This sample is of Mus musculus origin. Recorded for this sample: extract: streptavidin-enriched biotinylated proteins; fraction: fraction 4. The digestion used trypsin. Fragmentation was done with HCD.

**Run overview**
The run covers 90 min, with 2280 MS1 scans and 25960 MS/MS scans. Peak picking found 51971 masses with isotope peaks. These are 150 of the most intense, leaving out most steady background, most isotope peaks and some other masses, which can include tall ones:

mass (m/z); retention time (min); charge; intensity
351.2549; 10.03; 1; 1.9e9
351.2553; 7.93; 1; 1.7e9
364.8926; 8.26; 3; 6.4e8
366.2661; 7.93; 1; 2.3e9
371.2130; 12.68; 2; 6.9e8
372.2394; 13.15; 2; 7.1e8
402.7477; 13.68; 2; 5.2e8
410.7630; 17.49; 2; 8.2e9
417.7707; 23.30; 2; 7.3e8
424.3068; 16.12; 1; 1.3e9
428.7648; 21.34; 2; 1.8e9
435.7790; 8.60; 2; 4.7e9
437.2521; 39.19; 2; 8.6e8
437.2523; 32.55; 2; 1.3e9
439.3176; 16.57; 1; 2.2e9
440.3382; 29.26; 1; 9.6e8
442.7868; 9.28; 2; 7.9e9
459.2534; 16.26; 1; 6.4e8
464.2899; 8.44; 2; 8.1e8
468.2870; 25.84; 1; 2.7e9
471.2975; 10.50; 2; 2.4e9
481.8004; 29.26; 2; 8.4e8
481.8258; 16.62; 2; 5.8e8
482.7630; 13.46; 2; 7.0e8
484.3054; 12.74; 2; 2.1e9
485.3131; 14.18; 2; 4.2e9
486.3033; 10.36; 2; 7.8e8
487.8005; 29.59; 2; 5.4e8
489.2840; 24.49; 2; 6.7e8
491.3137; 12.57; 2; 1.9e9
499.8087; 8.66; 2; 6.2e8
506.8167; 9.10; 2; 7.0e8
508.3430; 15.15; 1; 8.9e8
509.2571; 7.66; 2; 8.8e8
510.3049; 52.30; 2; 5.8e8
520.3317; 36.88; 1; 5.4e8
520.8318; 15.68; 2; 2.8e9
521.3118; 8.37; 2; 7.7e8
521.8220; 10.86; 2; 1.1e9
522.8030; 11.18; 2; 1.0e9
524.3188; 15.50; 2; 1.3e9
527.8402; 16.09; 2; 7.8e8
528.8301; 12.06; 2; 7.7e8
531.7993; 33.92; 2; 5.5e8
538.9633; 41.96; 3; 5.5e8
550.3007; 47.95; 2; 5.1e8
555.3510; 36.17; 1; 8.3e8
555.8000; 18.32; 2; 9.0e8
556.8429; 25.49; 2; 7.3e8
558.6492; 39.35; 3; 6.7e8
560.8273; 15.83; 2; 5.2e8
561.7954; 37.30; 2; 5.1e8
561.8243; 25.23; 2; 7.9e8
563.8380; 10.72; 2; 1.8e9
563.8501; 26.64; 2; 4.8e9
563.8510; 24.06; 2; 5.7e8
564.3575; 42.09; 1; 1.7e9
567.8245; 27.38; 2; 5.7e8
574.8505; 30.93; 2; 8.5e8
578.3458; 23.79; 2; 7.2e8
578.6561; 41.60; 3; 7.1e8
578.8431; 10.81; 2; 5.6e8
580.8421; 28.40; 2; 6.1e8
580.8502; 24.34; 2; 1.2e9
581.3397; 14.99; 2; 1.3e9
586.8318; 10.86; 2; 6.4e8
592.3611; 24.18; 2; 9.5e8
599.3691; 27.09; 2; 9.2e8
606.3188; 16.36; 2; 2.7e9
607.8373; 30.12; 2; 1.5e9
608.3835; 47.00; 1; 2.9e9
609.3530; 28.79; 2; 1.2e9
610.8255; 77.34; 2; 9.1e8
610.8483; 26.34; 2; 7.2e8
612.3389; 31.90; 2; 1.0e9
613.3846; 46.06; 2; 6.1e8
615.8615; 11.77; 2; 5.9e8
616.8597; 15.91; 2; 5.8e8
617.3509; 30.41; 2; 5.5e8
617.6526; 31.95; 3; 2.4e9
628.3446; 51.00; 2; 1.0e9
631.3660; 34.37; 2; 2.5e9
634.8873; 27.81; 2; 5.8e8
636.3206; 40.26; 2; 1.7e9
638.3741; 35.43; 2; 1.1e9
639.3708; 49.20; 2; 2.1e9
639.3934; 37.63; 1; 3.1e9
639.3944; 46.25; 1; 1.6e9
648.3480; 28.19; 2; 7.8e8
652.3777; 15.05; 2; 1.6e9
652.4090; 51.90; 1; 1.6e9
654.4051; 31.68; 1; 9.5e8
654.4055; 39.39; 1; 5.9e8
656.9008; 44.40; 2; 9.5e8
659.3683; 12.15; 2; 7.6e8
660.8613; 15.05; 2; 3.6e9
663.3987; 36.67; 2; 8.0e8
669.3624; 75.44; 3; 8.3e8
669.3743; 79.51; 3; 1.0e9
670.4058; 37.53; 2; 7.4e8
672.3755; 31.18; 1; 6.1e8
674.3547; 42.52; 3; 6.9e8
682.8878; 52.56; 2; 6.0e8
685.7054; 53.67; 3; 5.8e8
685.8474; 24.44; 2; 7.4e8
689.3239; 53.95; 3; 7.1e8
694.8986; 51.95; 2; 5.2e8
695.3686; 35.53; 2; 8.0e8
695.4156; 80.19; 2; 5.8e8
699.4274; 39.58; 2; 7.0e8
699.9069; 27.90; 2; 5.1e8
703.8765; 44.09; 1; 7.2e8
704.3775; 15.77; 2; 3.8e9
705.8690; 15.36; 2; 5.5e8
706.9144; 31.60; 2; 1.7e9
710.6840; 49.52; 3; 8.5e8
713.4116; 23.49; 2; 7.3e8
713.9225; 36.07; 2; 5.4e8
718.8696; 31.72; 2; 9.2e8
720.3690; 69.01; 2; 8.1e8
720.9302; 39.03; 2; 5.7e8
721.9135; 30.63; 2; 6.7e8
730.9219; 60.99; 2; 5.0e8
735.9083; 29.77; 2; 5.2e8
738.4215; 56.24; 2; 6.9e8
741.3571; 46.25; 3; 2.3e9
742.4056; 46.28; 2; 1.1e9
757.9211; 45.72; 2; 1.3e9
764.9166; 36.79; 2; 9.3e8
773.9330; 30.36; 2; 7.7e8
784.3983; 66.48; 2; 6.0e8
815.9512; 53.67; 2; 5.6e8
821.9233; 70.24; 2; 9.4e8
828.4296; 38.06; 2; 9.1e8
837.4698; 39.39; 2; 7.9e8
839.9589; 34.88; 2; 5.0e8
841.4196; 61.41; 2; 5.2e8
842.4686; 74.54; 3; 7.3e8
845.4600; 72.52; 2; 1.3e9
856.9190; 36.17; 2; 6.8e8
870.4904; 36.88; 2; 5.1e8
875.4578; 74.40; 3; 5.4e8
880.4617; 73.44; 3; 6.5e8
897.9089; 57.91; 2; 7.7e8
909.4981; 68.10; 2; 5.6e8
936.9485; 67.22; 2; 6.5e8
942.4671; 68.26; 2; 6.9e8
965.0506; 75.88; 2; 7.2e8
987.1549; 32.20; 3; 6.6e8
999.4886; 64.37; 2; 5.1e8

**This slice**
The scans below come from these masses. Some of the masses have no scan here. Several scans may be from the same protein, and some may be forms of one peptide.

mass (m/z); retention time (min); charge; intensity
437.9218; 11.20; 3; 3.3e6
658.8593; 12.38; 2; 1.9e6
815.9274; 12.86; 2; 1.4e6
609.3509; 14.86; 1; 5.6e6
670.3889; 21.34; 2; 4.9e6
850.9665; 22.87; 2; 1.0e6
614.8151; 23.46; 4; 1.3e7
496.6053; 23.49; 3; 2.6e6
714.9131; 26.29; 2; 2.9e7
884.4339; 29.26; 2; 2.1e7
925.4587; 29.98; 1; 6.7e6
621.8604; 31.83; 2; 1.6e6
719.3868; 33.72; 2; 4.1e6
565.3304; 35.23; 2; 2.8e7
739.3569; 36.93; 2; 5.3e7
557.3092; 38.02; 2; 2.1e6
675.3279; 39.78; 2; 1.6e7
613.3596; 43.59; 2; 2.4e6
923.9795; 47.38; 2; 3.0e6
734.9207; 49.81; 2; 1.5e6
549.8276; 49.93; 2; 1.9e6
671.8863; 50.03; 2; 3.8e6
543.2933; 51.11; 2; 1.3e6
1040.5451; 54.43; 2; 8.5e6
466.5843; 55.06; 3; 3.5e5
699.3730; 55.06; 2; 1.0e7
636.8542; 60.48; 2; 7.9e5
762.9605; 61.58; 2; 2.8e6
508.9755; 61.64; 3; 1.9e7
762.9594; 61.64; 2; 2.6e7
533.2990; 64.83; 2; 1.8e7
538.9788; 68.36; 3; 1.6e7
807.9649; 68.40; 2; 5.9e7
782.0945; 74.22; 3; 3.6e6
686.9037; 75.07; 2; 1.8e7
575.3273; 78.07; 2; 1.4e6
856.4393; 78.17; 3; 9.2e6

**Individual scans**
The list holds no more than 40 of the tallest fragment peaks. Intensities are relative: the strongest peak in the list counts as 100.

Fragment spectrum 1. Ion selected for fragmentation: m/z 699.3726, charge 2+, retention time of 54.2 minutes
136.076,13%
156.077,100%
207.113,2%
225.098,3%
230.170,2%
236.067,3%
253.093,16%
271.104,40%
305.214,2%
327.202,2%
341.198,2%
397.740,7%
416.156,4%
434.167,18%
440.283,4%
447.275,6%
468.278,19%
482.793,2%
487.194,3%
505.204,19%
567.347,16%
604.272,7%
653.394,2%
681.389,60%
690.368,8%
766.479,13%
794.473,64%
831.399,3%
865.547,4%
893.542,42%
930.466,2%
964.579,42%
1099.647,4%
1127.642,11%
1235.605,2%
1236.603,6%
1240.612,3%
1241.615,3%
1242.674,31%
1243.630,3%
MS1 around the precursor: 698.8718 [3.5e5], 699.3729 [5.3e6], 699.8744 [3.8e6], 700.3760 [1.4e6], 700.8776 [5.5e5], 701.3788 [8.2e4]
Proposed sequence: [+304.2071]-YVNIVAYDH (prob. 0.99)
Source protein: Receptor-type tyrosine-protein phosphatase zeta (Ptprz1, B9EKR1)
Peak annotations:
  136.076 Y immonium
  156.077 y1
  253.093 y2-18
  271.104 y2
  305.214 whole tag
  327.202 internal VNI
  416.156 y3-18
  434.167 y3
  440.283 a1
  468.278 b1
  487.194 y4-18
  505.204 y4
  567.347 b2
  604.272 y5
  653.394 a3
  681.389 b3
  690.368 precursor-18^2
  766.479 a4
  794.473 b4
  831.399 y7
  865.547 a5
  893.542 b5
  930.466 y8
  964.579 b6
  1099.647 a7
  1127.642 b7
  1242.674 b8

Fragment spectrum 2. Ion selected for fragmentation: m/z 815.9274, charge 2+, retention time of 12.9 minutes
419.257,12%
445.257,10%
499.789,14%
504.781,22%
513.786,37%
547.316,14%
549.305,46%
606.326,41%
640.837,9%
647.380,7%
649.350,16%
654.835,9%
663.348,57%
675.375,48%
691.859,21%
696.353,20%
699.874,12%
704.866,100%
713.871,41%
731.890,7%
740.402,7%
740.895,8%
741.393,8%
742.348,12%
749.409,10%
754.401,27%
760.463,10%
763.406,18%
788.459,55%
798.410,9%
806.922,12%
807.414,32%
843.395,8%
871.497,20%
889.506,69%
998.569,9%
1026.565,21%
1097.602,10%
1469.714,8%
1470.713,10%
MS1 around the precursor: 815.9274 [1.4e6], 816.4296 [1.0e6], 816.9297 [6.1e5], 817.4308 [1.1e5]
Proposed sequence: [+304.2071]-NQQITHANNTVS (prob. 0.99)
Source protein: Heat shock protein 105 kDa (Hsph1, Q61699)
Peak annotations:
  419.257 b1
  504.781 b6-18^2
  513.786 b6^2
  547.316 b2
  549.305 b7^2
  606.326 b8^2
  647.380 a3
  654.835 b9-17^2
  663.348 b9^2
  675.375 b3
  704.866 b10-18^2
  713.871 b10^2
  742.348 y7
  754.401 b11-18^2
  760.463 a4
  763.406 b11^2
  788.459 b4
  806.922 precursor-18^2
  807.414 precursor-17^2
  843.395 y8
  871.497 b5-18
  889.506 b5
  998.569 a6
  1026.565 b6
  1097.602 b7

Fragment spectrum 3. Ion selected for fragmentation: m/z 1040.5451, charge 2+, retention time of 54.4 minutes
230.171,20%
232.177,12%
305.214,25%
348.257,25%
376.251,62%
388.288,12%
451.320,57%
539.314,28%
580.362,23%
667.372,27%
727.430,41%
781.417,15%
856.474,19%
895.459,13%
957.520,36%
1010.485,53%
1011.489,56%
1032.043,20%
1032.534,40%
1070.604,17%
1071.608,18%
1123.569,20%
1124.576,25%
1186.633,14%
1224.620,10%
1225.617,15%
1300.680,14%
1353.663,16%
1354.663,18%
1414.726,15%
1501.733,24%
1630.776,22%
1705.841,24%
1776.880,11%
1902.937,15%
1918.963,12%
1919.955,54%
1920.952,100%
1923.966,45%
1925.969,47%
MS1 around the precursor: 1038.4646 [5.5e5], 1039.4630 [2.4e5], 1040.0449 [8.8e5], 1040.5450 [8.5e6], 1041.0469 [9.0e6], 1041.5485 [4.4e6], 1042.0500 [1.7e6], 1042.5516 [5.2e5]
Proposed sequence: [+304.2071]-AYQNNDITEFEK[+304.2071] (prob. 0.99)
Source protein: COP9 signalosome complex subunit 2 (Cops2, P61202)
Peak annotations:
  305.214 whole tag
  348.257 a1
  376.251 b1
  451.320 y1
  539.314 b2
  580.362 y2
  667.372 b3
  727.430 y3
  781.417 b4
  856.474 y4
  895.459 b5
  957.520 y5
  1010.485 b6
  1011.489 b6 13C
  1070.604 y6
  1071.608 y6 13C
  1123.569 b7
  1124.576 b7 13C
  1224.620 b8
  1225.617 b8 13C
  1353.663 b9
  1354.663 b9 13C

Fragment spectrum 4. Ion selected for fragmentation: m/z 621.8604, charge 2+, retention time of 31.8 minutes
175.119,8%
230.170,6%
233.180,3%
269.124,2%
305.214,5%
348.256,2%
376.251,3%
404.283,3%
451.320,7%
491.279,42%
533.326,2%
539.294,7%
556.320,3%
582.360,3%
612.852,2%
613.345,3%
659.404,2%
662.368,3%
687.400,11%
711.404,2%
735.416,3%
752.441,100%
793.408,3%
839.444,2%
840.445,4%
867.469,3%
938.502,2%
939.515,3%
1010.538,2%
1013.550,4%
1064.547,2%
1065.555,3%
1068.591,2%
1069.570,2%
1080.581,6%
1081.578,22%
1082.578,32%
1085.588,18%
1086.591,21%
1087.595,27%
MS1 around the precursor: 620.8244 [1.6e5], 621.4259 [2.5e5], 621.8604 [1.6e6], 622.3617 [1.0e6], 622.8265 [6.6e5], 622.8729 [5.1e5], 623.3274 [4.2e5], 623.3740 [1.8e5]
Proposed sequence: [+304.2071]-ADPVPNGLR (prob. 0.95)
Source protein: Sodium-dependent phosphate transporter 1 (Slc20a1, Q61609)
Peak annotations:
  175.119 y1
  269.124 internal PNG
  305.214 whole tag
  348.256 a1
  376.251 b1
  491.279 b2
  539.294 y5-17
  556.320 y5
  612.852 precursor-18^2
  613.345 precursor-17^2
  659.404 a4
  687.400 b4
  735.416 y7-17
  752.441 y7
  867.469 y8
  1068.591 b8

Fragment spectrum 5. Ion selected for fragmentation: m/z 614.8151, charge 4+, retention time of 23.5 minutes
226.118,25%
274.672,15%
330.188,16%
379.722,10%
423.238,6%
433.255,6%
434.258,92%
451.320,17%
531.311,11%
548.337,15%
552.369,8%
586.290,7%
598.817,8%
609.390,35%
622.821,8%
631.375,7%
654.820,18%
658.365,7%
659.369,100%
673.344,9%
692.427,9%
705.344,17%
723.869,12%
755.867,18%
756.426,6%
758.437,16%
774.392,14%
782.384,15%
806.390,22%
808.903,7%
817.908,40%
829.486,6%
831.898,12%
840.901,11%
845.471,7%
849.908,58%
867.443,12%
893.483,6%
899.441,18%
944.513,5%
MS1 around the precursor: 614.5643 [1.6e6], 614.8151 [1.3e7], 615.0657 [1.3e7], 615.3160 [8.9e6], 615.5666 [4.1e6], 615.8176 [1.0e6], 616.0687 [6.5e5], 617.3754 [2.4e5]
Proposed sequence: [+304.2071]-EPQVSTTTHYN[+0.9840]HM[+15.9949]GTK[+304.2071] (prob. 0.95)
Source protein: Receptor-type tyrosine-protein phosphatase zeta (Ptprz1, B9EKR1)
Peak annotations:
  226.118 internal PQ
  434.258 b1
  451.320 y1
  531.311 b2
  552.369 y2
  586.290 y7^2
  598.817 precursor-64^4
  609.390 y3
  622.821 y8-64^2
  631.375 a3
  654.820 y8^2
  659.369 b3
  673.344 y9-64^2
  692.427 y4-64
  705.344 y9^2
  723.869 y10-64^2
  755.867 y10^2
  756.426 y4
  758.437 b4
  774.392 y11-64^2
  782.384 b11^2
  806.390 y11^2
  817.908 y12-64^2
  829.486 y5-64
  840.901 y12-18^2
  845.471 b5
  849.908 y12^2
  867.443 y13-64^2
  893.483 y5
  899.441 y13^2
  944.513 y6-64

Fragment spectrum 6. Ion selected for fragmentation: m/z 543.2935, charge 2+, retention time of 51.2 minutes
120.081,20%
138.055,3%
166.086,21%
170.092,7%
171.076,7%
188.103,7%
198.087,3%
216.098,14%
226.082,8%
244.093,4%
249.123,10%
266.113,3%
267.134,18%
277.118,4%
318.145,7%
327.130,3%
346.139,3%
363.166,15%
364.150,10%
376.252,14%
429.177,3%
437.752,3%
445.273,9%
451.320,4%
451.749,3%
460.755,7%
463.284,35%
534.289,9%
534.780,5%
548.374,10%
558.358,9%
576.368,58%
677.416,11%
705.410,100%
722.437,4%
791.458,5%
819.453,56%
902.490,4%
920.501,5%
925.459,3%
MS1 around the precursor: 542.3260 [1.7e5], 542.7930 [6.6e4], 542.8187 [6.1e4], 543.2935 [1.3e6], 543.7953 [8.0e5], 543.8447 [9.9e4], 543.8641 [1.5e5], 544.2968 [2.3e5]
Proposed sequence: [+304.2071]-ASLENTF (prob. 0.99)
Source protein: Receptor-type tyrosine-protein phosphatase zeta (Ptprz1, B9EKR1)
Peak annotations:
  120.081 F immonium
  166.086 y1
  188.103 internal NT-28
  198.087 internal NT-18
  216.098 internal NT
  226.082 internal EN-18
  244.093 internal EN
  249.123 y2-18
  267.134 y2
  363.166 y3-18
  364.150 y3-17
  376.252 b1
  445.273 b2-18
  463.284 b2
  534.289 precursor-18^2
  534.780 precursor-17^2
  548.374 a3
  558.358 b3-18
  576.368 b3
  677.416 a4
  705.410 b4
  791.458 a5
  819.453 b5
  902.490 b6-18
  920.501 b6

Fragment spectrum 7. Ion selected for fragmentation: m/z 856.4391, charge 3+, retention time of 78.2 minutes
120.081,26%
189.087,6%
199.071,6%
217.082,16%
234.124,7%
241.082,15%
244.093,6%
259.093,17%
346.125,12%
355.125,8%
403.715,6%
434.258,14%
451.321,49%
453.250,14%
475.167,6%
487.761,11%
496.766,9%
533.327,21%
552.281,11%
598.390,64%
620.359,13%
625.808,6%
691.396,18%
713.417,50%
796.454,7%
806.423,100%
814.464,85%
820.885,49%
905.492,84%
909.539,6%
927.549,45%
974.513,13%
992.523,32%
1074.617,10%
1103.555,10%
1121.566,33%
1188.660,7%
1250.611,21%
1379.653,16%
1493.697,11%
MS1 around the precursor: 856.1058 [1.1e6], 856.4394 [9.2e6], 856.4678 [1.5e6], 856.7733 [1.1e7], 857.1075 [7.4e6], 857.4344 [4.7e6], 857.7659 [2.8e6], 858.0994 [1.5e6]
Proposed sequence: [+304.2071]-EVSADVSEEENFLTDFK[+304.2071] (prob. 0.99)
Source protein: Receptor-type tyrosine-protein phosphatase zeta (Ptprz1, B9EKR1)
Peak annotations:
  120.081 F immonium
  189.087 internal SE-28
  199.071 internal SE-18
  217.082 internal SE
  241.082 internal EE-18
  244.093 internal EN
  259.093 internal EE
  346.125 internal SEE
  434.258 b1
  451.321 y1
  475.167 internal SEEE
  533.327 b2
  598.390 y2
  620.359 b3
  691.396 b4
  713.417 y3
  796.454 y4-18
  806.423 b5
  814.464 y4
  905.492 b6
  909.539 y5-18
  927.549 y5
  974.513 b7-18
  992.523 b7
  1074.617 y6
  1103.555 b8-18
  1121.566 b8
  1188.660 y7
  1250.611 b9
  1379.653 b10
  1493.697 b11

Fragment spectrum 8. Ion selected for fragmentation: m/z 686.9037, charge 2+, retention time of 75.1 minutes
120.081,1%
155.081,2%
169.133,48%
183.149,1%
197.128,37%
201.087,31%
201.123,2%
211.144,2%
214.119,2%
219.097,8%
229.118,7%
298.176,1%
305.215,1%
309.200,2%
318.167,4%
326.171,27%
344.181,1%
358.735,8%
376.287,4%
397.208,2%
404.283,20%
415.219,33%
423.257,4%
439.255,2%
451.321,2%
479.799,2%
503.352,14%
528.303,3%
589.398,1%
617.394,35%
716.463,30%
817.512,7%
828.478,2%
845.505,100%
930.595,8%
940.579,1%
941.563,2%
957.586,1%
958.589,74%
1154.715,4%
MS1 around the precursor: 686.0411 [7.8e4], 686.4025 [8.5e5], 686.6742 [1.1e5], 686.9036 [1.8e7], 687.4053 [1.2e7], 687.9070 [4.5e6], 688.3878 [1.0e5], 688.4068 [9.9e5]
Proposed sequence: [+304.2071]-VVNVELPVEA (prob. 0.99)
Source protein: Heat shock protein 105 kDa (Hsph1, Q61699)
Peak annotations:
  169.133 internal PV-28
  183.149 internal LP-28
  197.128 internal PV
  201.087 y2-18
  201.123 internal VE-28
  211.144 internal LP
  214.119 internal VN
  219.097 y2
  229.118 internal VE
  305.215 whole tag
  318.167 y3
  326.171 internal PVE
  376.287 a1
  397.208 y4-18
  404.283 b1
  415.219 y4
  439.255 internal VELP
  503.352 b2
  528.303 y5
  589.398 a3
  617.394 b3
  716.463 b4
  817.512 a5
  828.478 b5-17
  845.505 b5
  930.595 a6
  940.579 b6-18
  941.563 b6-17
  958.589 b6
  1154.715 b8

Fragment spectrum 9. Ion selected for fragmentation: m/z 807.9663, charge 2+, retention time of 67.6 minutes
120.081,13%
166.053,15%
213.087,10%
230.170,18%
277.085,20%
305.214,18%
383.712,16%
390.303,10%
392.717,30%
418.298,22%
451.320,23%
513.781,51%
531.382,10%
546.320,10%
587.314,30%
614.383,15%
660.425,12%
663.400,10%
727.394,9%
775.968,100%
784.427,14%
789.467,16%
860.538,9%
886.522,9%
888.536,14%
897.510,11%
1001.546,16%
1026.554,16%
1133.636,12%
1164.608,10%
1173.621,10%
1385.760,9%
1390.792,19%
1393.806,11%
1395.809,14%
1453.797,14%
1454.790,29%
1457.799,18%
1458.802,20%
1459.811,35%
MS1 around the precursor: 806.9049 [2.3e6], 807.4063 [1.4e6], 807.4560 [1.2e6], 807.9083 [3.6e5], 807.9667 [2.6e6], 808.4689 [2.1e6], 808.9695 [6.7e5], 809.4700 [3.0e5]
Proposed sequence: [+304.2071]-ILEEVM[+15.9949]EK[+304.2071] (prob. 0.99)
Source protein: Endoplasmic reticulum junction formation protein lunapark (Lnpk, Q7TQ95)
Peak annotations:
  305.214 whole tag
  390.303 a1
  418.298 b1
  451.320 y1
  531.382 b2
  660.425 b3
  663.400 y3-64
  727.394 y3
  775.968 precursor-64^2
  789.467 b4
  860.538 a5
  888.536 b5
  1133.636 y7-64
  1164.608 b7

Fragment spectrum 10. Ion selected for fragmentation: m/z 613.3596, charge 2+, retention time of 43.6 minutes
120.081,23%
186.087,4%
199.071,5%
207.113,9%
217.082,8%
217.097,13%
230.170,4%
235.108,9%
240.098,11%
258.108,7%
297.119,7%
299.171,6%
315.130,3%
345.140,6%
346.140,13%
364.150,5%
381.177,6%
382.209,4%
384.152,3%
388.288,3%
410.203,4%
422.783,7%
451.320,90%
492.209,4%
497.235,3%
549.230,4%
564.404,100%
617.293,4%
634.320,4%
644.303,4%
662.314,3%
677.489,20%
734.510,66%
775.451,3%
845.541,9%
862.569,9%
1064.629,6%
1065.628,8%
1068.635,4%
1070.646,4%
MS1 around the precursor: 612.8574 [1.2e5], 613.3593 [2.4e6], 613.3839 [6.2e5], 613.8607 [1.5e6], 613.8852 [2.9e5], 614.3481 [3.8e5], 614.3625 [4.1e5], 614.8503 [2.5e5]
Proposed sequence: FSEQGLLK[+304.2071] (prob. 0.99)
Source protein: Receptor-type tyrosine-protein phosphatase zeta (Ptprz1, B9EKR1)
Peak annotations:
  120.081 F immonium
  186.087 internal QG
  199.071 internal SE-18
  207.113 a2
  217.082 internal SE
  217.097 b2-18
  235.108 b2
  240.098 internal EQ-18
  258.108 internal EQ
  297.119 internal EQG-18
  299.171 internal QGL
  315.130 internal EQG
  345.140 internal SEQ
  346.140 b3-18
  364.150 b3
  451.320 y1
  492.209 b4
  549.230 b5
  564.404 y2
  634.320 a6
  644.303 b6-18
  662.314 b6
  677.489 y3
  734.510 y4
  845.541 y5-17
  862.569 y5

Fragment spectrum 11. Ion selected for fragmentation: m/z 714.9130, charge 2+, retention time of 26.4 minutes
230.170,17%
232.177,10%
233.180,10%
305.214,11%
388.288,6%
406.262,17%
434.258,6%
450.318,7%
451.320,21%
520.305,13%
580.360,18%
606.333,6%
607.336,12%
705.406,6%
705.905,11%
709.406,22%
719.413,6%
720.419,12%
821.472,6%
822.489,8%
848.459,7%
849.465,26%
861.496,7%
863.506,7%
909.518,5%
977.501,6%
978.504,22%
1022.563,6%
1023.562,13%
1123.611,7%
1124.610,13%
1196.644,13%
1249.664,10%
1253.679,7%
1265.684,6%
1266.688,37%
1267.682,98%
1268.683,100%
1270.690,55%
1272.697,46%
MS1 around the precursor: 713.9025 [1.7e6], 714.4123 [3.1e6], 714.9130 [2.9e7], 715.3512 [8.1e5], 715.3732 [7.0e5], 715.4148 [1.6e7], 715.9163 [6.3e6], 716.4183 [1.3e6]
Proposed sequence: [+304.2071]-TNSLEEK[+304.2071] (prob. 0.99)
Source protein: Glutamate decarboxylase 1 (Gad1, P48318)
Peak annotations:
  305.214 whole tag
  406.262 b1
  451.320 y1
  520.305 b2
  580.360 y2
  607.336 b3
  705.905 precursor-18^2
  709.406 y3
  720.419 b4
  821.472 a5
  822.489 y4
  849.465 b5
  909.518 y5
  978.504 b6
  1023.562 y6

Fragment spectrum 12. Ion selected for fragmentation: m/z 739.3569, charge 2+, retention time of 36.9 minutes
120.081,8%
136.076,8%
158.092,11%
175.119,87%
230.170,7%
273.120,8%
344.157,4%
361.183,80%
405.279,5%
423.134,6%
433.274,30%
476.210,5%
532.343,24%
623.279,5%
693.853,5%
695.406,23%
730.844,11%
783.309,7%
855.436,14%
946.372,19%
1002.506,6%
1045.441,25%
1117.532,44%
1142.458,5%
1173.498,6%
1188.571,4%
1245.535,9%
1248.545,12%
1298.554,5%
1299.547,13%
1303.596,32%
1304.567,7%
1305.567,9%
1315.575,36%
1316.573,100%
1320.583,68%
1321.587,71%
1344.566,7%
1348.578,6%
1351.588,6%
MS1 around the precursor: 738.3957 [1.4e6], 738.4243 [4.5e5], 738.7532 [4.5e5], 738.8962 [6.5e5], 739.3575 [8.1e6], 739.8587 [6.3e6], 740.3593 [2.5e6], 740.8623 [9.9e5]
Proposed sequence: [+304.2071]-QVYC[+57.0215]FDADR (prob. 0.99)
Source protein: Receptor-type tyrosine-protein phosphatase zeta (Ptprz1, B9EKR1)
Peak annotations:
  120.081 F immonium
  136.076 Y immonium
  158.092 y1-17
  175.119 y1
  273.120 y2-17
  344.157 y3-17
  361.183 y3
  405.279 a1
  423.134 internal C[+57.0215]FD
  433.274 b1
  476.210 y4
  532.343 b2
  623.279 y5
  695.406 b3
  730.844 precursor-17^2
  783.309 y6
  855.436 b4
  946.372 y7
  1002.506 b5
  1045.441 y8
  1117.532 b6
  1188.571 b7
  1303.596 b8

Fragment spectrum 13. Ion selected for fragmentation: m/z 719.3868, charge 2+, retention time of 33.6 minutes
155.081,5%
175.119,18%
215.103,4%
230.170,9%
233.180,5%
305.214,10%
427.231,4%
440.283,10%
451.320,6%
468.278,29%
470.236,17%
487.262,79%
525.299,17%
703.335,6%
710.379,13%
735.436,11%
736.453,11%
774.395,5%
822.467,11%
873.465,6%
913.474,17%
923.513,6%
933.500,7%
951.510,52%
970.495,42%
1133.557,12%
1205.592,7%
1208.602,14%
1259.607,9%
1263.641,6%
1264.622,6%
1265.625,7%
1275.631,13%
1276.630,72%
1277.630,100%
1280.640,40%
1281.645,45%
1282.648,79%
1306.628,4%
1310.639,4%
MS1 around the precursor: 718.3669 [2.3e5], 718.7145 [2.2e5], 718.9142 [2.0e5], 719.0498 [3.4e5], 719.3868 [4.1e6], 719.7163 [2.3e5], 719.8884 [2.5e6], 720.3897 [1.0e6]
Proposed sequence: [+304.2071]-YGPLSEPGSAR (prob. 0.99)
Source protein: WD repeat-containing protein 13 (Wdr13, Q91V09)
Peak annotations:
  155.081 internal GP
  175.119 y1
  305.214 whole tag
  440.283 a1
  468.278 b1
  470.236 y5-17
  487.262 y5
  525.299 b2
  703.335 y7
  710.379 precursor-18^2
  735.436 b4
  822.467 b5
  913.474 y9
  923.513 a6
  933.500 b6-18
  951.510 b6
  970.495 y10

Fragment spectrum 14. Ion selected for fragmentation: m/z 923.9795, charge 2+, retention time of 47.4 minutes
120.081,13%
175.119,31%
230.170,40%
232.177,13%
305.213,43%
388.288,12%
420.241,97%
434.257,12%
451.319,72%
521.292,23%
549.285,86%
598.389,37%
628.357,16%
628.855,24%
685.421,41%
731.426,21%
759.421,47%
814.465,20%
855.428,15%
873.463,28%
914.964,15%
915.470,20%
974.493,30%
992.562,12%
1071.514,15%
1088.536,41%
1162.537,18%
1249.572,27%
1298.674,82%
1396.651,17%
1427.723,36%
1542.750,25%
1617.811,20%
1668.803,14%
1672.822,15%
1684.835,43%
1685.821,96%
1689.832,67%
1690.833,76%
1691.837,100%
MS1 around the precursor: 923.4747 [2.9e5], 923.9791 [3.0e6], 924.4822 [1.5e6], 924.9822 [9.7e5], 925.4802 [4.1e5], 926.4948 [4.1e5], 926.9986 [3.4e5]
Proposed sequence: [+304.2071]-DEPINC[+57.0215]ESFK[+304.2071] (prob. 0.99)
Source protein: Receptor-type tyrosine-protein phosphatase zeta (Ptprz1, B9EKR1)
Peak annotations:
  120.081 F immonium
  305.213 whole tag
  420.241 b1
  451.319 y1
  521.292 a2
  549.285 b2
  598.389 y2
  685.421 y3
  731.426 a4
  759.421 b4
  814.465 y4
  873.463 b5
  915.470 precursor-17^2
  974.493 y5
  1071.514 y6-17
  1088.536 y6
  1162.537 b7
  1249.572 b8
  1298.674 y8
  1427.723 y9

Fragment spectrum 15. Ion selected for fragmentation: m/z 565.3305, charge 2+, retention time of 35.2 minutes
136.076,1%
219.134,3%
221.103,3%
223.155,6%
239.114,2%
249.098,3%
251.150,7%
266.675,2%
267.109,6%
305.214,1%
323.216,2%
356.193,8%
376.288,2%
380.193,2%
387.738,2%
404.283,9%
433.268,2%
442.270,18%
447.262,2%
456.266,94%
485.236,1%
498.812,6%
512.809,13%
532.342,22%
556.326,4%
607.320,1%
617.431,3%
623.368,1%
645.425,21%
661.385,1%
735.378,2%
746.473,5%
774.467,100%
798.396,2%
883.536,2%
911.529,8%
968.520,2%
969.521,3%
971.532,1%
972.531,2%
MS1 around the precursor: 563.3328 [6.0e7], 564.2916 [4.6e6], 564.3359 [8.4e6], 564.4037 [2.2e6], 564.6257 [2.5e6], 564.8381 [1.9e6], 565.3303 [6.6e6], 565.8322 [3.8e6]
Proposed sequence: [+304.2071]-VQIEHIS (prob. 0.99)
Source protein: 26S proteasome non-ATPase regulatory subunit 11 (Psmd11, Q8BG32)
Peak annotations:
  219.134 y2
  223.155 internal HI-28
  239.114 internal EH-28
  249.098 internal EH-18
  251.150 internal HI
  267.109 internal EH
  305.214 whole tag
  356.193 y3
  376.288 a1
  380.193 internal IEH
  404.283 b1
  447.262 b5-18^2
  456.266 b5^2
  485.236 y4
  512.809 b6^2
  532.342 b2
  556.326 precursor-18^2
  617.431 a3
  645.425 b3
  746.473 a4
  774.467 b4
  883.536 a5
  911.529 b5

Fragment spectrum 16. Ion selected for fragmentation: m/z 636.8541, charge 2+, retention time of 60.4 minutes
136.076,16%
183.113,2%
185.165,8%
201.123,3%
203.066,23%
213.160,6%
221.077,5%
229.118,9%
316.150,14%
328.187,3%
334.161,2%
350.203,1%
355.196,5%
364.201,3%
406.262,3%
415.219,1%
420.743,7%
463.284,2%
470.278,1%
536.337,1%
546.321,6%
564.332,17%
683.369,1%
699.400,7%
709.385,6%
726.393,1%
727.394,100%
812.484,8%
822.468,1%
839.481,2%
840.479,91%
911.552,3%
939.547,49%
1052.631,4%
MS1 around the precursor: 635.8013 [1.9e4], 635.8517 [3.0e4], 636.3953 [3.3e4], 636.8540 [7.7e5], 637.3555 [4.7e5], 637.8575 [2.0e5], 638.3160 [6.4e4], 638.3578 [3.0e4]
Proposed sequence: [+304.2071]-TGTYIVLDS (prob. 0.99)
Source protein: Receptor-type tyrosine-protein phosphatase zeta (Ptprz1, B9EKR1) (or a close relative)
Peak annotations:
  136.076 Y immonium
  185.165 internal IV-28
  201.123 internal LD-28
  203.066 y2-18
  213.160 internal IV
  221.077 y2
  229.118 internal LD
  316.150 y3-18
  328.187 internal VLD
  334.161 y3
  406.262 b1
  415.219 y4-18
  463.284 b2
  536.337 a3
  564.332 b3
  699.400 a4
  727.394 b4
  812.484 a5
  822.468 b5-18
  840.479 b5
  911.552 a6
  939.547 b6
  1052.631 b7

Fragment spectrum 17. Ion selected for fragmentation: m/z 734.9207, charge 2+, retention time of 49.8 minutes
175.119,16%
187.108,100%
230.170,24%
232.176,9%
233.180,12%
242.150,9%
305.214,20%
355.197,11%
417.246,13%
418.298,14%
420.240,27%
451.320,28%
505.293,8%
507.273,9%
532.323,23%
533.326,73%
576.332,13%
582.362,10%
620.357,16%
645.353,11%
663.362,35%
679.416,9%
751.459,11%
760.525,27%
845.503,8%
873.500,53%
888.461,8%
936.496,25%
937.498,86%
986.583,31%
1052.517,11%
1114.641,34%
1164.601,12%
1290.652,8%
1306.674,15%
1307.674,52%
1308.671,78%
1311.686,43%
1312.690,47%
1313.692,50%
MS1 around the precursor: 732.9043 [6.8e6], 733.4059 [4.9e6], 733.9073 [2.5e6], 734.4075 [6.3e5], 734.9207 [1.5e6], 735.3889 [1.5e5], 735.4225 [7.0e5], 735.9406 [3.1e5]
Proposed sequence: [+304.2071]-AEASPIIQPAPA (prob. 0.99)
Source protein: Ubiquitin carboxyl-terminal hydrolase 8 (Usp8, Q80U87)
Peak annotations:
  187.108 y2
  305.214 whole tag
  355.197 y4
  505.293 b2
  576.332 b3
  645.353 b4-18
  663.362 b4
  845.503 a6
  873.500 b6
  986.583 b7
  1114.641 b8

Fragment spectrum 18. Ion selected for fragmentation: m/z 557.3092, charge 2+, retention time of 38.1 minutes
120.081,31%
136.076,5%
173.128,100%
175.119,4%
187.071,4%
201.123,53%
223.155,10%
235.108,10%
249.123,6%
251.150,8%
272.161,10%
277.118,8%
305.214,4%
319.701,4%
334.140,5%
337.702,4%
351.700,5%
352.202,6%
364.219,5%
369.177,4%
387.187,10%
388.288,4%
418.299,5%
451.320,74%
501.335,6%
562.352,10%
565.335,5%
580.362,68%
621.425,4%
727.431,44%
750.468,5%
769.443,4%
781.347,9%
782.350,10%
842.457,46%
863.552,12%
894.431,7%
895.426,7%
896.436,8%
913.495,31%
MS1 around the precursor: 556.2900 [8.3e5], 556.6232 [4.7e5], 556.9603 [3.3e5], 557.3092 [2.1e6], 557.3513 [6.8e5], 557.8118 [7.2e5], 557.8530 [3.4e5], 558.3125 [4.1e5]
Proposed sequence: SLADFEK[+304.2071] (prob. 0.98)
Source protein: 26S proteasome non-ATPase regulatory subunit 11 (Psmd11, Q8BG32)
Peak annotations:
  120.081 F immonium
  173.128 a2
  187.071 internal AD
  201.123 b2
  249.123 internal FE-28
  272.161 b3
  277.118 internal FE
  305.214 whole tag
  334.140 internal ADF
  369.177 b4-18
  387.187 b4
  451.320 y1
  562.352 y2-18
  580.362 y2
  727.431 y3
  842.457 y4
  913.495 y5

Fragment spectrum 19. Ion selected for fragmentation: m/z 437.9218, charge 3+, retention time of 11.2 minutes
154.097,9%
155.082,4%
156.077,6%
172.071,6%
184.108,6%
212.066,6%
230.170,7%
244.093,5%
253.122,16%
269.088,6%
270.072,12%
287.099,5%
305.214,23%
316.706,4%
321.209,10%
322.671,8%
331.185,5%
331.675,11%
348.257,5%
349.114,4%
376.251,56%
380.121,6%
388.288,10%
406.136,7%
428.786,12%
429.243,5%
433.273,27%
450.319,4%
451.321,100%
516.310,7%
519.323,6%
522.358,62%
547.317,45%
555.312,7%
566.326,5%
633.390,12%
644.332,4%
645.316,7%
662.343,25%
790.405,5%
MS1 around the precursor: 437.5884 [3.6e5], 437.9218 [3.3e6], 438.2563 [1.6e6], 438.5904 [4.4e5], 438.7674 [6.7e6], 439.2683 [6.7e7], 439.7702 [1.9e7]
Proposed sequence: [+304.2071]-AGNDQAK[+304.2071] (prob. 0.99)
Source protein: Receptor-type tyrosine-protein phosphatase zeta (Ptprz1, B9EKR1)
Peak annotations:
  172.071 internal GN
  244.093 internal DQ
  287.099 internal GND
  305.214 whole tag
  348.257 a1
  376.251 b1
  433.273 b2
  451.321 y1
  519.323 a3
  522.358 y2
  547.317 b3
  633.390 y3-17
  644.332 b4-18
  645.316 b4-17
  662.343 b4
  790.405 b5

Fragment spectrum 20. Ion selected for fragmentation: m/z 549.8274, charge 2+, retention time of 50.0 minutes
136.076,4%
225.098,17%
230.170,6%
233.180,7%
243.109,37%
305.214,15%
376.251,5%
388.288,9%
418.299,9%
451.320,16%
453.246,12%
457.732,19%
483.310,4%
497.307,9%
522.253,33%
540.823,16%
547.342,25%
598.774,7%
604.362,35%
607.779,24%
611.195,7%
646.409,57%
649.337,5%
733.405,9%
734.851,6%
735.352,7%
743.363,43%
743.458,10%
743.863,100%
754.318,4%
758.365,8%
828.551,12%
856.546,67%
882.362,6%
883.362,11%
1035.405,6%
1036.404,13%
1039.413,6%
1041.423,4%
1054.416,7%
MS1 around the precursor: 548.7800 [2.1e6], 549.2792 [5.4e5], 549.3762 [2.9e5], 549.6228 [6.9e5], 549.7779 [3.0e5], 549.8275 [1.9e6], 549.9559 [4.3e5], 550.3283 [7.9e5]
Proposed sequence: [+304.2071]-IEVPLHS (prob. 0.98)
Source protein: Heat shock protein 105 kDa (Hsph1, Q61699)
Peak annotations:
  225.098 y2-18
  243.109 y2
  305.214 whole tag
  418.299 b1
  453.246 y4
  497.307 b6^2
  540.823 precursor-18^2
  547.342 b2
  646.409 b3
  743.458 b4
  828.551 a5
  856.546 b5

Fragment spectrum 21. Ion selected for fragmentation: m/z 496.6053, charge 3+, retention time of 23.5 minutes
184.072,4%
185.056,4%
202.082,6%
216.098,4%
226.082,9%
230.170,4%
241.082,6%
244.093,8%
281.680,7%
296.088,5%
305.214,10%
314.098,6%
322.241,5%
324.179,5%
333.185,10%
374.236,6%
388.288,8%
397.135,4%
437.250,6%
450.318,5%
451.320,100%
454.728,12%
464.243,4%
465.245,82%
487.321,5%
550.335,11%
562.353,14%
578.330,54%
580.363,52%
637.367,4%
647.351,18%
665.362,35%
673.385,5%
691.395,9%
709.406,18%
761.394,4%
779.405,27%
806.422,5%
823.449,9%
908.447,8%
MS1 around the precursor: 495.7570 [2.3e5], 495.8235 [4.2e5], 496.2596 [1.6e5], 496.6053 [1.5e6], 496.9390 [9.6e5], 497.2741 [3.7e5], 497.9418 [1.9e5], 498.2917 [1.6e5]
Proposed sequence: [+304.2071]-C[+57.0215]LSNEEK[+304.2071] (prob. 0.99)
Source protein: Receptor-type tyrosine-protein phosphatase zeta (Ptprz1, B9EKR1)
Peak annotations:
  184.072 internal SN-18
  202.082 internal SN
  216.098 internal NE-28
  226.082 internal NE-18
  244.093 internal NE
  281.680 y2-18^2
  305.214 whole tag
  437.250 a1
  451.320 y1
  465.245 b1
  550.335 a2
  562.353 y2-18
  578.330 b2
  580.363 y2
  637.367 a3
  647.351 b3-18
  665.362 b3
  691.395 y3-18
  709.406 y3
  761.394 b4-18
  779.405 b4
  806.422 y4-17
  823.449 y4
  908.447 b5

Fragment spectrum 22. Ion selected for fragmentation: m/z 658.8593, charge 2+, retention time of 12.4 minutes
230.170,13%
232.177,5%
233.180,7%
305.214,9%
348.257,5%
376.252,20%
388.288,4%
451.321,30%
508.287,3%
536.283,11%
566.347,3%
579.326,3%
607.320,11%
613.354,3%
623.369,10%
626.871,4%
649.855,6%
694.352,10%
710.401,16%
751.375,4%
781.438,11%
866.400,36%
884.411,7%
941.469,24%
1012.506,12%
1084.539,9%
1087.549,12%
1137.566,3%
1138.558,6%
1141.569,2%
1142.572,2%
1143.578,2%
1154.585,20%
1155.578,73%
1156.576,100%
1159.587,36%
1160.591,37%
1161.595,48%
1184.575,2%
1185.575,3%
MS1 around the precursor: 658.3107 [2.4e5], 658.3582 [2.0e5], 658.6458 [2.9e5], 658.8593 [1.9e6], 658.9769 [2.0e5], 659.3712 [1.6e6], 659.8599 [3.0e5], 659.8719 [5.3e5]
Proposed sequence: [+304.2071]-AC[+57.0215]ASGDK[+304.2071] (prob. 0.99)
Source protein: WD repeat-containing protein 7 (Wdr7, Q920I9)
Peak annotations:
  305.214 whole tag
  348.257 a1
  376.252 b1
  451.321 y1
  508.287 a2
  536.283 b2
  566.347 y2
  579.326 a3
  607.320 b3
  623.369 y3
  649.855 precursor-18^2
  694.352 b4
  710.401 y4
  751.375 b5
  781.438 y5
  866.400 b6
  941.469 y6

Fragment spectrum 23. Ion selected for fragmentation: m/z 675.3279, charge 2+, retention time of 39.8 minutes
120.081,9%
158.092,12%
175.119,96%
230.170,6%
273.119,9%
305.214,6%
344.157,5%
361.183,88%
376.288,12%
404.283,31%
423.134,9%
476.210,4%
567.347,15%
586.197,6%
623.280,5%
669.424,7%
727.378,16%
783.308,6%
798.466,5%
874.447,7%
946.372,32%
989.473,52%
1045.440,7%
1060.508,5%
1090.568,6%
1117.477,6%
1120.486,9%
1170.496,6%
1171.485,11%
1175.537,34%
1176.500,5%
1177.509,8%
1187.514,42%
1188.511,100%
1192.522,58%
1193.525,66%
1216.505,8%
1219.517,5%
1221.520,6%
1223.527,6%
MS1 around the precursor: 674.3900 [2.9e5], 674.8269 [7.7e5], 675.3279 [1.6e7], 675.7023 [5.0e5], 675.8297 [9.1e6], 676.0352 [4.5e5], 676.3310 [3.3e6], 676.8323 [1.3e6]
Compared with scan 12, this peptide measures about 128.06 Da lighter. Shared peaks include scan 12's y1, y3, y4, y5, y6 and y7. Shifted by that mass: that scan's b2 to 404.283 (b1 here), b3 to 567.347 (b2 here), b4 to 727.378 (b3 here), b5 to 874.447 (b4 here), b6 to 989.473 (b5 here).
Proposed sequence: [+304.2071]-VYC[+57.0215]FDADR (prob. 0.99)
Source protein: Receptor-type tyrosine-protein phosphatase zeta (Ptprz1, B9EKR1)
Peak annotations:
  120.081 F immonium
  158.092 y1-17
  175.119 y1
  273.119 y2-17
  305.214 whole tag
  344.157 y3-17
  361.183 y3
  376.288 a1
  404.283 b1
  423.134 internal C[+57.0215]FD
  476.210 y4
  567.347 b2
  586.197 internal YC[+57.0215]FD
  623.280 y5
  727.378 b3
  783.308 y6
  874.447 b4
  946.372 y7
  989.473 b5
  1060.508 b6
  1175.537 b7

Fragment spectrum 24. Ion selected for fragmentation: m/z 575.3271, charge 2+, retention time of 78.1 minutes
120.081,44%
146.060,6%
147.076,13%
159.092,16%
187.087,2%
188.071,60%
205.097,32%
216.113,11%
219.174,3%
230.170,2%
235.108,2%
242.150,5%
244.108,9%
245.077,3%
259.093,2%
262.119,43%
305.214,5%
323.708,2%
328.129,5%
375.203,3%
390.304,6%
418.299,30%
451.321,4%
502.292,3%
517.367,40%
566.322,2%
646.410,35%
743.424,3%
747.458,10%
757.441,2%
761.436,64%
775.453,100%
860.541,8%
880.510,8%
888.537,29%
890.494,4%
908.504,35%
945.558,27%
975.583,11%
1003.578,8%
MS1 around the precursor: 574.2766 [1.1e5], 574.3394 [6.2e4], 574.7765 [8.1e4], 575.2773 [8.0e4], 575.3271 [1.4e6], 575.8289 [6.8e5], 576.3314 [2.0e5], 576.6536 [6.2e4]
Proposed sequence: [+304.2071]-LVEEIGW (prob. 0.99)
Source protein: Receptor-type tyrosine-protein phosphatase zeta (Ptprz1, B9EKR1)
Peak annotations:
  159.092 W immonium
  187.087 y1-18
  205.097 y1
  244.108 y2-18
  259.093 internal EE
  262.119 y2
  305.214 whole tag
  375.203 y3
  390.304 a1
  418.299 b1
  517.367 b2
  566.322 precursor-18^2
  646.410 b3
  747.458 a4
  757.441 b4-18
  775.453 b4
  860.541 a5
  888.537 b5
  945.558 b6

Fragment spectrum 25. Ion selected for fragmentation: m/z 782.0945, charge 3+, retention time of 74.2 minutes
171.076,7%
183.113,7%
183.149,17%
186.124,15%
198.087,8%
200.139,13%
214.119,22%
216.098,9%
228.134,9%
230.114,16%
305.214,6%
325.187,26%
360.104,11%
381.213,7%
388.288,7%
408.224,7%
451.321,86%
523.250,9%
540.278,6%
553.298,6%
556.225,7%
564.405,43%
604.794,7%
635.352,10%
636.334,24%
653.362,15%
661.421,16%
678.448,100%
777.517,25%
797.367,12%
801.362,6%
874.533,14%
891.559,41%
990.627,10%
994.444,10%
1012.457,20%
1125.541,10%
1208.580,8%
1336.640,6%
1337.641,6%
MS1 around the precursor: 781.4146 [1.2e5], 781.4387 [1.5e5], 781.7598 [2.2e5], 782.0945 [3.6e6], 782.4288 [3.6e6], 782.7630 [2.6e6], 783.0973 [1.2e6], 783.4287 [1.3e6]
Proposed sequence: QSPINIDEDLTQVNVNLK[+304.2071] (prob. 0.99)
Source protein: Receptor-type tyrosine-protein phosphatase zeta (Ptprz1, B9EKR1)
Peak annotations:
  186.124 internal VN-28
  198.087 b2-18
  200.139 internal IN-28
  214.119 internal VN
  216.098 b2
  228.134 internal IN
  230.114 internal TQ
  305.214 whole tag
  325.187 internal PIN
  360.104 internal DED
  408.224 b4-18
  451.321 y1
  523.250 b5-17
  540.278 b5
  553.298 internal PINID
  564.405 y2
  635.352 b6-18
  636.334 b6-17
  653.362 b6
  661.421 y3-17
  678.448 y3
  777.517 y4
  874.533 y5-17
  891.559 y5
  990.627 y6
  994.444 b9-18
  1012.457 b9
  1125.541 b10
  1208.580 b11-18
  1336.640 b12-18
  1337.641 b12-18 13C

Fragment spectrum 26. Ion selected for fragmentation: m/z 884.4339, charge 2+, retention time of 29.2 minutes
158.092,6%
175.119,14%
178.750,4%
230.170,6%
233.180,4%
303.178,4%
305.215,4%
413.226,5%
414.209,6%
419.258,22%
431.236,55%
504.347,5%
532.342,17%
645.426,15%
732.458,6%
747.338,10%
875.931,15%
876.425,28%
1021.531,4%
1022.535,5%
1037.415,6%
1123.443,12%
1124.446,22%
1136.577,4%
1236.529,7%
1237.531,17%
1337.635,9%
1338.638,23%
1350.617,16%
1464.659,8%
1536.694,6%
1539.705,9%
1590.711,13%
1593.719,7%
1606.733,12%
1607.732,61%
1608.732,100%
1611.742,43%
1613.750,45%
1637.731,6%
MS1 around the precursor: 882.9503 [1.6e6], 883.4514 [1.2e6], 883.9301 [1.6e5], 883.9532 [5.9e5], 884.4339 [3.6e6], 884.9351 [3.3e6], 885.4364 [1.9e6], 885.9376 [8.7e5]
Proposed sequence: [+304.2071]-NLLSC[+57.0215]ENSDQGAR (prob. 0.99)
Source protein: Glutamate decarboxylase 1 (Gad1, P48318)
Peak annotations:
  158.092 y1-17
  175.119 y1
  303.178 y3
  305.215 whole tag
  413.226 y4-18
  414.209 y4-17
  419.258 b1
  431.236 y4
  504.347 a2
  532.342 b2
  645.426 b3
  732.458 b4
  747.338 y7
  1021.531 b6
  1022.535 b6 13C
  1123.443 y10
  1236.529 y11
  1337.635 b9

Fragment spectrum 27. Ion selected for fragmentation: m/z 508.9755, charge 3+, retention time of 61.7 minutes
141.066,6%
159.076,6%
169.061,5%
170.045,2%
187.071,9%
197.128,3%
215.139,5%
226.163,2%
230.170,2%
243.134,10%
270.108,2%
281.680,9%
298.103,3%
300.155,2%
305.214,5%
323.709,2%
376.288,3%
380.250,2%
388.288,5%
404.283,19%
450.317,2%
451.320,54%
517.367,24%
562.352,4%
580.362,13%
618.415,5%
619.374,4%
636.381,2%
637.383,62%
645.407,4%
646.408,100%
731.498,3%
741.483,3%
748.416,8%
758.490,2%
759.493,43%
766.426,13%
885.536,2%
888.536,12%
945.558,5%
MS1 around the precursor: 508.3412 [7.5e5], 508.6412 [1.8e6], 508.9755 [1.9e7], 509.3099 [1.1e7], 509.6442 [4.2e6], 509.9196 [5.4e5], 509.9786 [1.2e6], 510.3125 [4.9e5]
Proposed sequence: [+304.2071]-VLELEGEK[+304.2071] (prob. 0.99)
Source protein: COP9 signalosome complex subunit 2 (Cops2, P61202)
Peak annotations:
  159.076 internal EG-28
  169.061 internal EG-18
  187.071 internal EG
  215.139 internal LE-28
  226.163 y1^2
  243.134 internal LE
  281.680 y2-18^2
  300.155 internal LEG
  305.214 whole tag
  376.288 a1
  404.283 b1
  451.320 y1
  517.367 b2
  562.352 y2-18
  580.362 y2
  618.415 a3
  619.374 y3-18
  637.383 y3
  646.408 b3
  731.498 a4
  741.483 b4-18
  748.416 y4-18
  759.493 b4
  766.426 y4
  888.536 b5
  945.558 b6

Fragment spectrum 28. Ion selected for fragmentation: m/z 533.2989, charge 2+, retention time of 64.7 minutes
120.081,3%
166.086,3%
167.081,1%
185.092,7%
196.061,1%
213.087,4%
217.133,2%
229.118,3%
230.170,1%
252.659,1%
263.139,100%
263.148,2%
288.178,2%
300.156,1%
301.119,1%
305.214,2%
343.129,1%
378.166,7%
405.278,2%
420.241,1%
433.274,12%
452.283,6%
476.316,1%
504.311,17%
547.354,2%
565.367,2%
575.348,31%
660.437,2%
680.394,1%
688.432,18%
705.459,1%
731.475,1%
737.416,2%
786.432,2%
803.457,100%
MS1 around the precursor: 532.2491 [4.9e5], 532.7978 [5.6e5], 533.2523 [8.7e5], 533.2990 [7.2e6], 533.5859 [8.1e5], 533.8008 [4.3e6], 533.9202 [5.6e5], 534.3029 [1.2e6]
Proposed sequence: [+304.2071]-QAALDPF (prob. 0.99)
Source protein: Receptor-type tyrosine-protein phosphatase zeta (Ptprz1, B9EKR1)
Peak annotations:
  120.081 F immonium
  166.086 y1
  185.092 internal DP-28
  213.087 internal DP
  229.118 internal LD
  263.139 y2
  300.156 internal ALD
  305.214 whole tag
  378.166 y3
  405.278 a1
  433.274 b1
  476.316 a2
  504.311 b2
  547.354 a3
  575.348 b3
  660.437 a4
  688.432 b4
  786.432 b5-17
  803.457 b5

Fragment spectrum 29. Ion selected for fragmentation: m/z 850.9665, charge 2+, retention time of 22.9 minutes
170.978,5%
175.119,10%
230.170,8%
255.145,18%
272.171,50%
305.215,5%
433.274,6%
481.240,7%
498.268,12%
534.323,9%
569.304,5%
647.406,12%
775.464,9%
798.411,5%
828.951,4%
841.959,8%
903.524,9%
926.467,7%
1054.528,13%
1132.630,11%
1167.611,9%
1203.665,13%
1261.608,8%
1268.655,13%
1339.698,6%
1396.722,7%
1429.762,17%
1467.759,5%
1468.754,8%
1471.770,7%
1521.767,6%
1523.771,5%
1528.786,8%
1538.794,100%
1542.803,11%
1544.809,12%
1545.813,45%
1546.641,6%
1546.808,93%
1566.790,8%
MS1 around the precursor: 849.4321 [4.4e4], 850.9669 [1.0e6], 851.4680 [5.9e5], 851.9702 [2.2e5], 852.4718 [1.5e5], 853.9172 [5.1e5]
Proposed sequence: [+304.2071]-GATLQQTQAPEPR (prob. 0.75)
Peak annotations:
  175.119 y1
  255.145 y2-17
  272.171 y2
  305.215 whole tag
  433.274 b2
  481.240 y4-17
  498.268 y4
  534.323 b3
  569.304 y5
  647.406 b4
  775.464 b5
  798.411 y7
  841.959 precursor-18^2
  903.524 b6
  926.467 y8
  1054.528 y9
  1132.630 b8
  1167.611 y10
  1203.665 b9
  1268.655 y11
  1339.698 y12
  1429.762 b11

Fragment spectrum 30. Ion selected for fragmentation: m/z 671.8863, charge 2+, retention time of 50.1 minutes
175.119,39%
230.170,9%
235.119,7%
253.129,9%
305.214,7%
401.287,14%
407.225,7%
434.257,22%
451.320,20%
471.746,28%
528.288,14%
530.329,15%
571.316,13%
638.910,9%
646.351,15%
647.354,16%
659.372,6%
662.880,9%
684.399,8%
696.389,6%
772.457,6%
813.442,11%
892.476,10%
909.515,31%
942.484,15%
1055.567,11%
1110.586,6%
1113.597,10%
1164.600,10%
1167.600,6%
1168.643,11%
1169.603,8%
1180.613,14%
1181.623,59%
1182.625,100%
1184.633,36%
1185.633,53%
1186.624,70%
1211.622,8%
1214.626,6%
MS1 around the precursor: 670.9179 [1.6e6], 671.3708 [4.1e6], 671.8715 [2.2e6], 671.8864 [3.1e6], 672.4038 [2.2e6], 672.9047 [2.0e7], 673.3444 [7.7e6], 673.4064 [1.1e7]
Proposed sequence: [+304.2071]-EHIEELLR (prob. 0.99)
Source protein: COP9 signalosome complex subunit 2 (Cops2, P61202)
Peak annotations:
  175.119 y1
  305.214 whole tag
  401.287 y3
  407.225 b4^2
  434.257 b1
  471.746 b5^2
  528.288 b6^2
  530.329 y4
  571.316 b2
  659.372 y5
  662.880 precursor-18^2
  684.399 b3
  772.457 y6
  813.442 b4
  909.515 y7
  942.484 b5
  1055.567 b6
  1168.643 b7

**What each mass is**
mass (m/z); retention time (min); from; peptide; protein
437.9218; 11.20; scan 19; [+304.2071]-AGNDQAK[+304.2071]; Ptprz1
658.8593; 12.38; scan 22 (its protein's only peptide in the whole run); [+304.2071]-AC[+57.0215]ASGDK[+304.2071]; Wdr7 (rests on one peptide)
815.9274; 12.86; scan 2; [+304.2071]-NQQITHANNTVS; Hsph1
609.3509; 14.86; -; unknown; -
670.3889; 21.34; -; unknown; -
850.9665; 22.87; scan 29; [+304.2071]-GATLQQTQAPEPR (uncertain); -
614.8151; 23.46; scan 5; [+304.2071]-EPQVSTTTHYN[+0.9840]HM[+15.9949]GTK[+304.2071]; Ptprz1
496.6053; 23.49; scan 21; [+304.2071]-C[+57.0215]LSNEEK[+304.2071]; Ptprz1
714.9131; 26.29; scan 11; [+304.2071]-TNSLEEK[+304.2071]; Gad1
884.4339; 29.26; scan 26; [+304.2071]-NLLSC[+57.0215]ENSDQGAR; Gad1
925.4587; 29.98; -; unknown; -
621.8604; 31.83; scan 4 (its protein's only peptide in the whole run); [+304.2071]-ADPVPNGLR; Slc20a1 (rests on one peptide)
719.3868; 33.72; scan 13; [+304.2071]-YGPLSEPGSAR; Wdr13
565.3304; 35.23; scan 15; [+304.2071]-VQIEHIS; Psmd11
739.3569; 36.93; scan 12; [+304.2071]-QVYC[+57.0215]FDADR; Ptprz1
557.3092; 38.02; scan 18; SLADFEK[+304.2071]; Psmd11
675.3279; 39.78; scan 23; [+304.2071]-VYC[+57.0215]FDADR; Ptprz1
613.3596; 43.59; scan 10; FSEQGLLK[+304.2071]; Ptprz1
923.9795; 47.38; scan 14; [+304.2071]-DEPINC[+57.0215]ESFK[+304.2071]; Ptprz1
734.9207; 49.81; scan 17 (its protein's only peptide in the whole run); [+304.2071]-AEASPIIQPAPA; Usp8 (rests on one peptide)
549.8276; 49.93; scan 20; [+304.2071]-IEVPLHS; Hsph1
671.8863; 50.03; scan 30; [+304.2071]-EHIEELLR; Cops2
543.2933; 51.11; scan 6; [+304.2071]-ASLENTF; Ptprz1
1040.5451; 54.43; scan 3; [+304.2071]-AYQNNDITEFEK[+304.2071]; Cops2
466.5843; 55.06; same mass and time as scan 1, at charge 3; [+304.2071]-YVNIVAYDH; Ptprz1
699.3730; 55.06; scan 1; [+304.2071]-YVNIVAYDH; Ptprz1
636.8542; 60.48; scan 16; [+304.2071]-TGTYIVLDS; Ptprz1 (or a close relative)
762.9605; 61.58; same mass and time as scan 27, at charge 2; [+304.2071]-VLELEGEK[+304.2071]; Cops2
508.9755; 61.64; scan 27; [+304.2071]-VLELEGEK[+304.2071]; Cops2
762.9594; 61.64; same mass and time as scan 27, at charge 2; [+304.2071]-VLELEGEK[+304.2071]; Cops2
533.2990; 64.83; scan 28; [+304.2071]-QAALDPF; Ptprz1
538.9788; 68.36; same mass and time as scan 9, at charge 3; [+304.2071]-ILEEVM[+15.9949]EK[+304.2071]; Lnpk
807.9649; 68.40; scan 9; [+304.2071]-ILEEVM[+15.9949]EK[+304.2071]; Lnpk
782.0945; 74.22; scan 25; QSPINIDEDLTQVNVNLK[+304.2071]; Ptprz1
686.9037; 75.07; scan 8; [+304.2071]-VVNVELPVEA; Hsph1
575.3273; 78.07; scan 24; [+304.2071]-LVEEIGW; Ptprz1
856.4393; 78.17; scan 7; [+304.2071]-EVSADVSEEENFLTDFK[+304.2071]; Ptprz1

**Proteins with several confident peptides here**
- Scans 1, 5, 6, 7, 10, 12, 14, 16, 19, 21, 23, 24, 25 and 28: 14 peptides of Receptor-type tyrosine-protein phosphatase zeta (Ptprz1, B9EKR1). These scans cover residues 32-38, 61-78, 88-94, 154-162, 209-215, 354-360, 458-473, 570-586, 1276-1283, 1753-1761, 1937-1945, 2136-2145 and 2155-2161 of its 2312 residues. 1 of the peptides could also come from a close relative.
- Scans 2, 8 and 20: 3 peptides of Heat shock protein 105 kDa (Hsph1, Q61699). These scans cover residues 54-65, 317-323 and 592-601 of its 858 residues.
- Scans 3, 27 and 30: 3 peptides of COP9 signalosome complex subunit 2 (Cops2, P61202). These scans cover residues 57-64, 317-328 and 345-352 of its 443 residues.
- Scans 11 and 26: 2 peptides of Glutamate decarboxylase 1 (Gad1, P48318). These scans cover residues 53-59 and 74-86 of its 593 residues.
- Scans 15 and 18: 2 peptides of 26S proteasome non-ATPase regulatory subunit 11 (Psmd11, Q8BG32). These scans cover residues 298-304 and 345-351 of its 422 residues.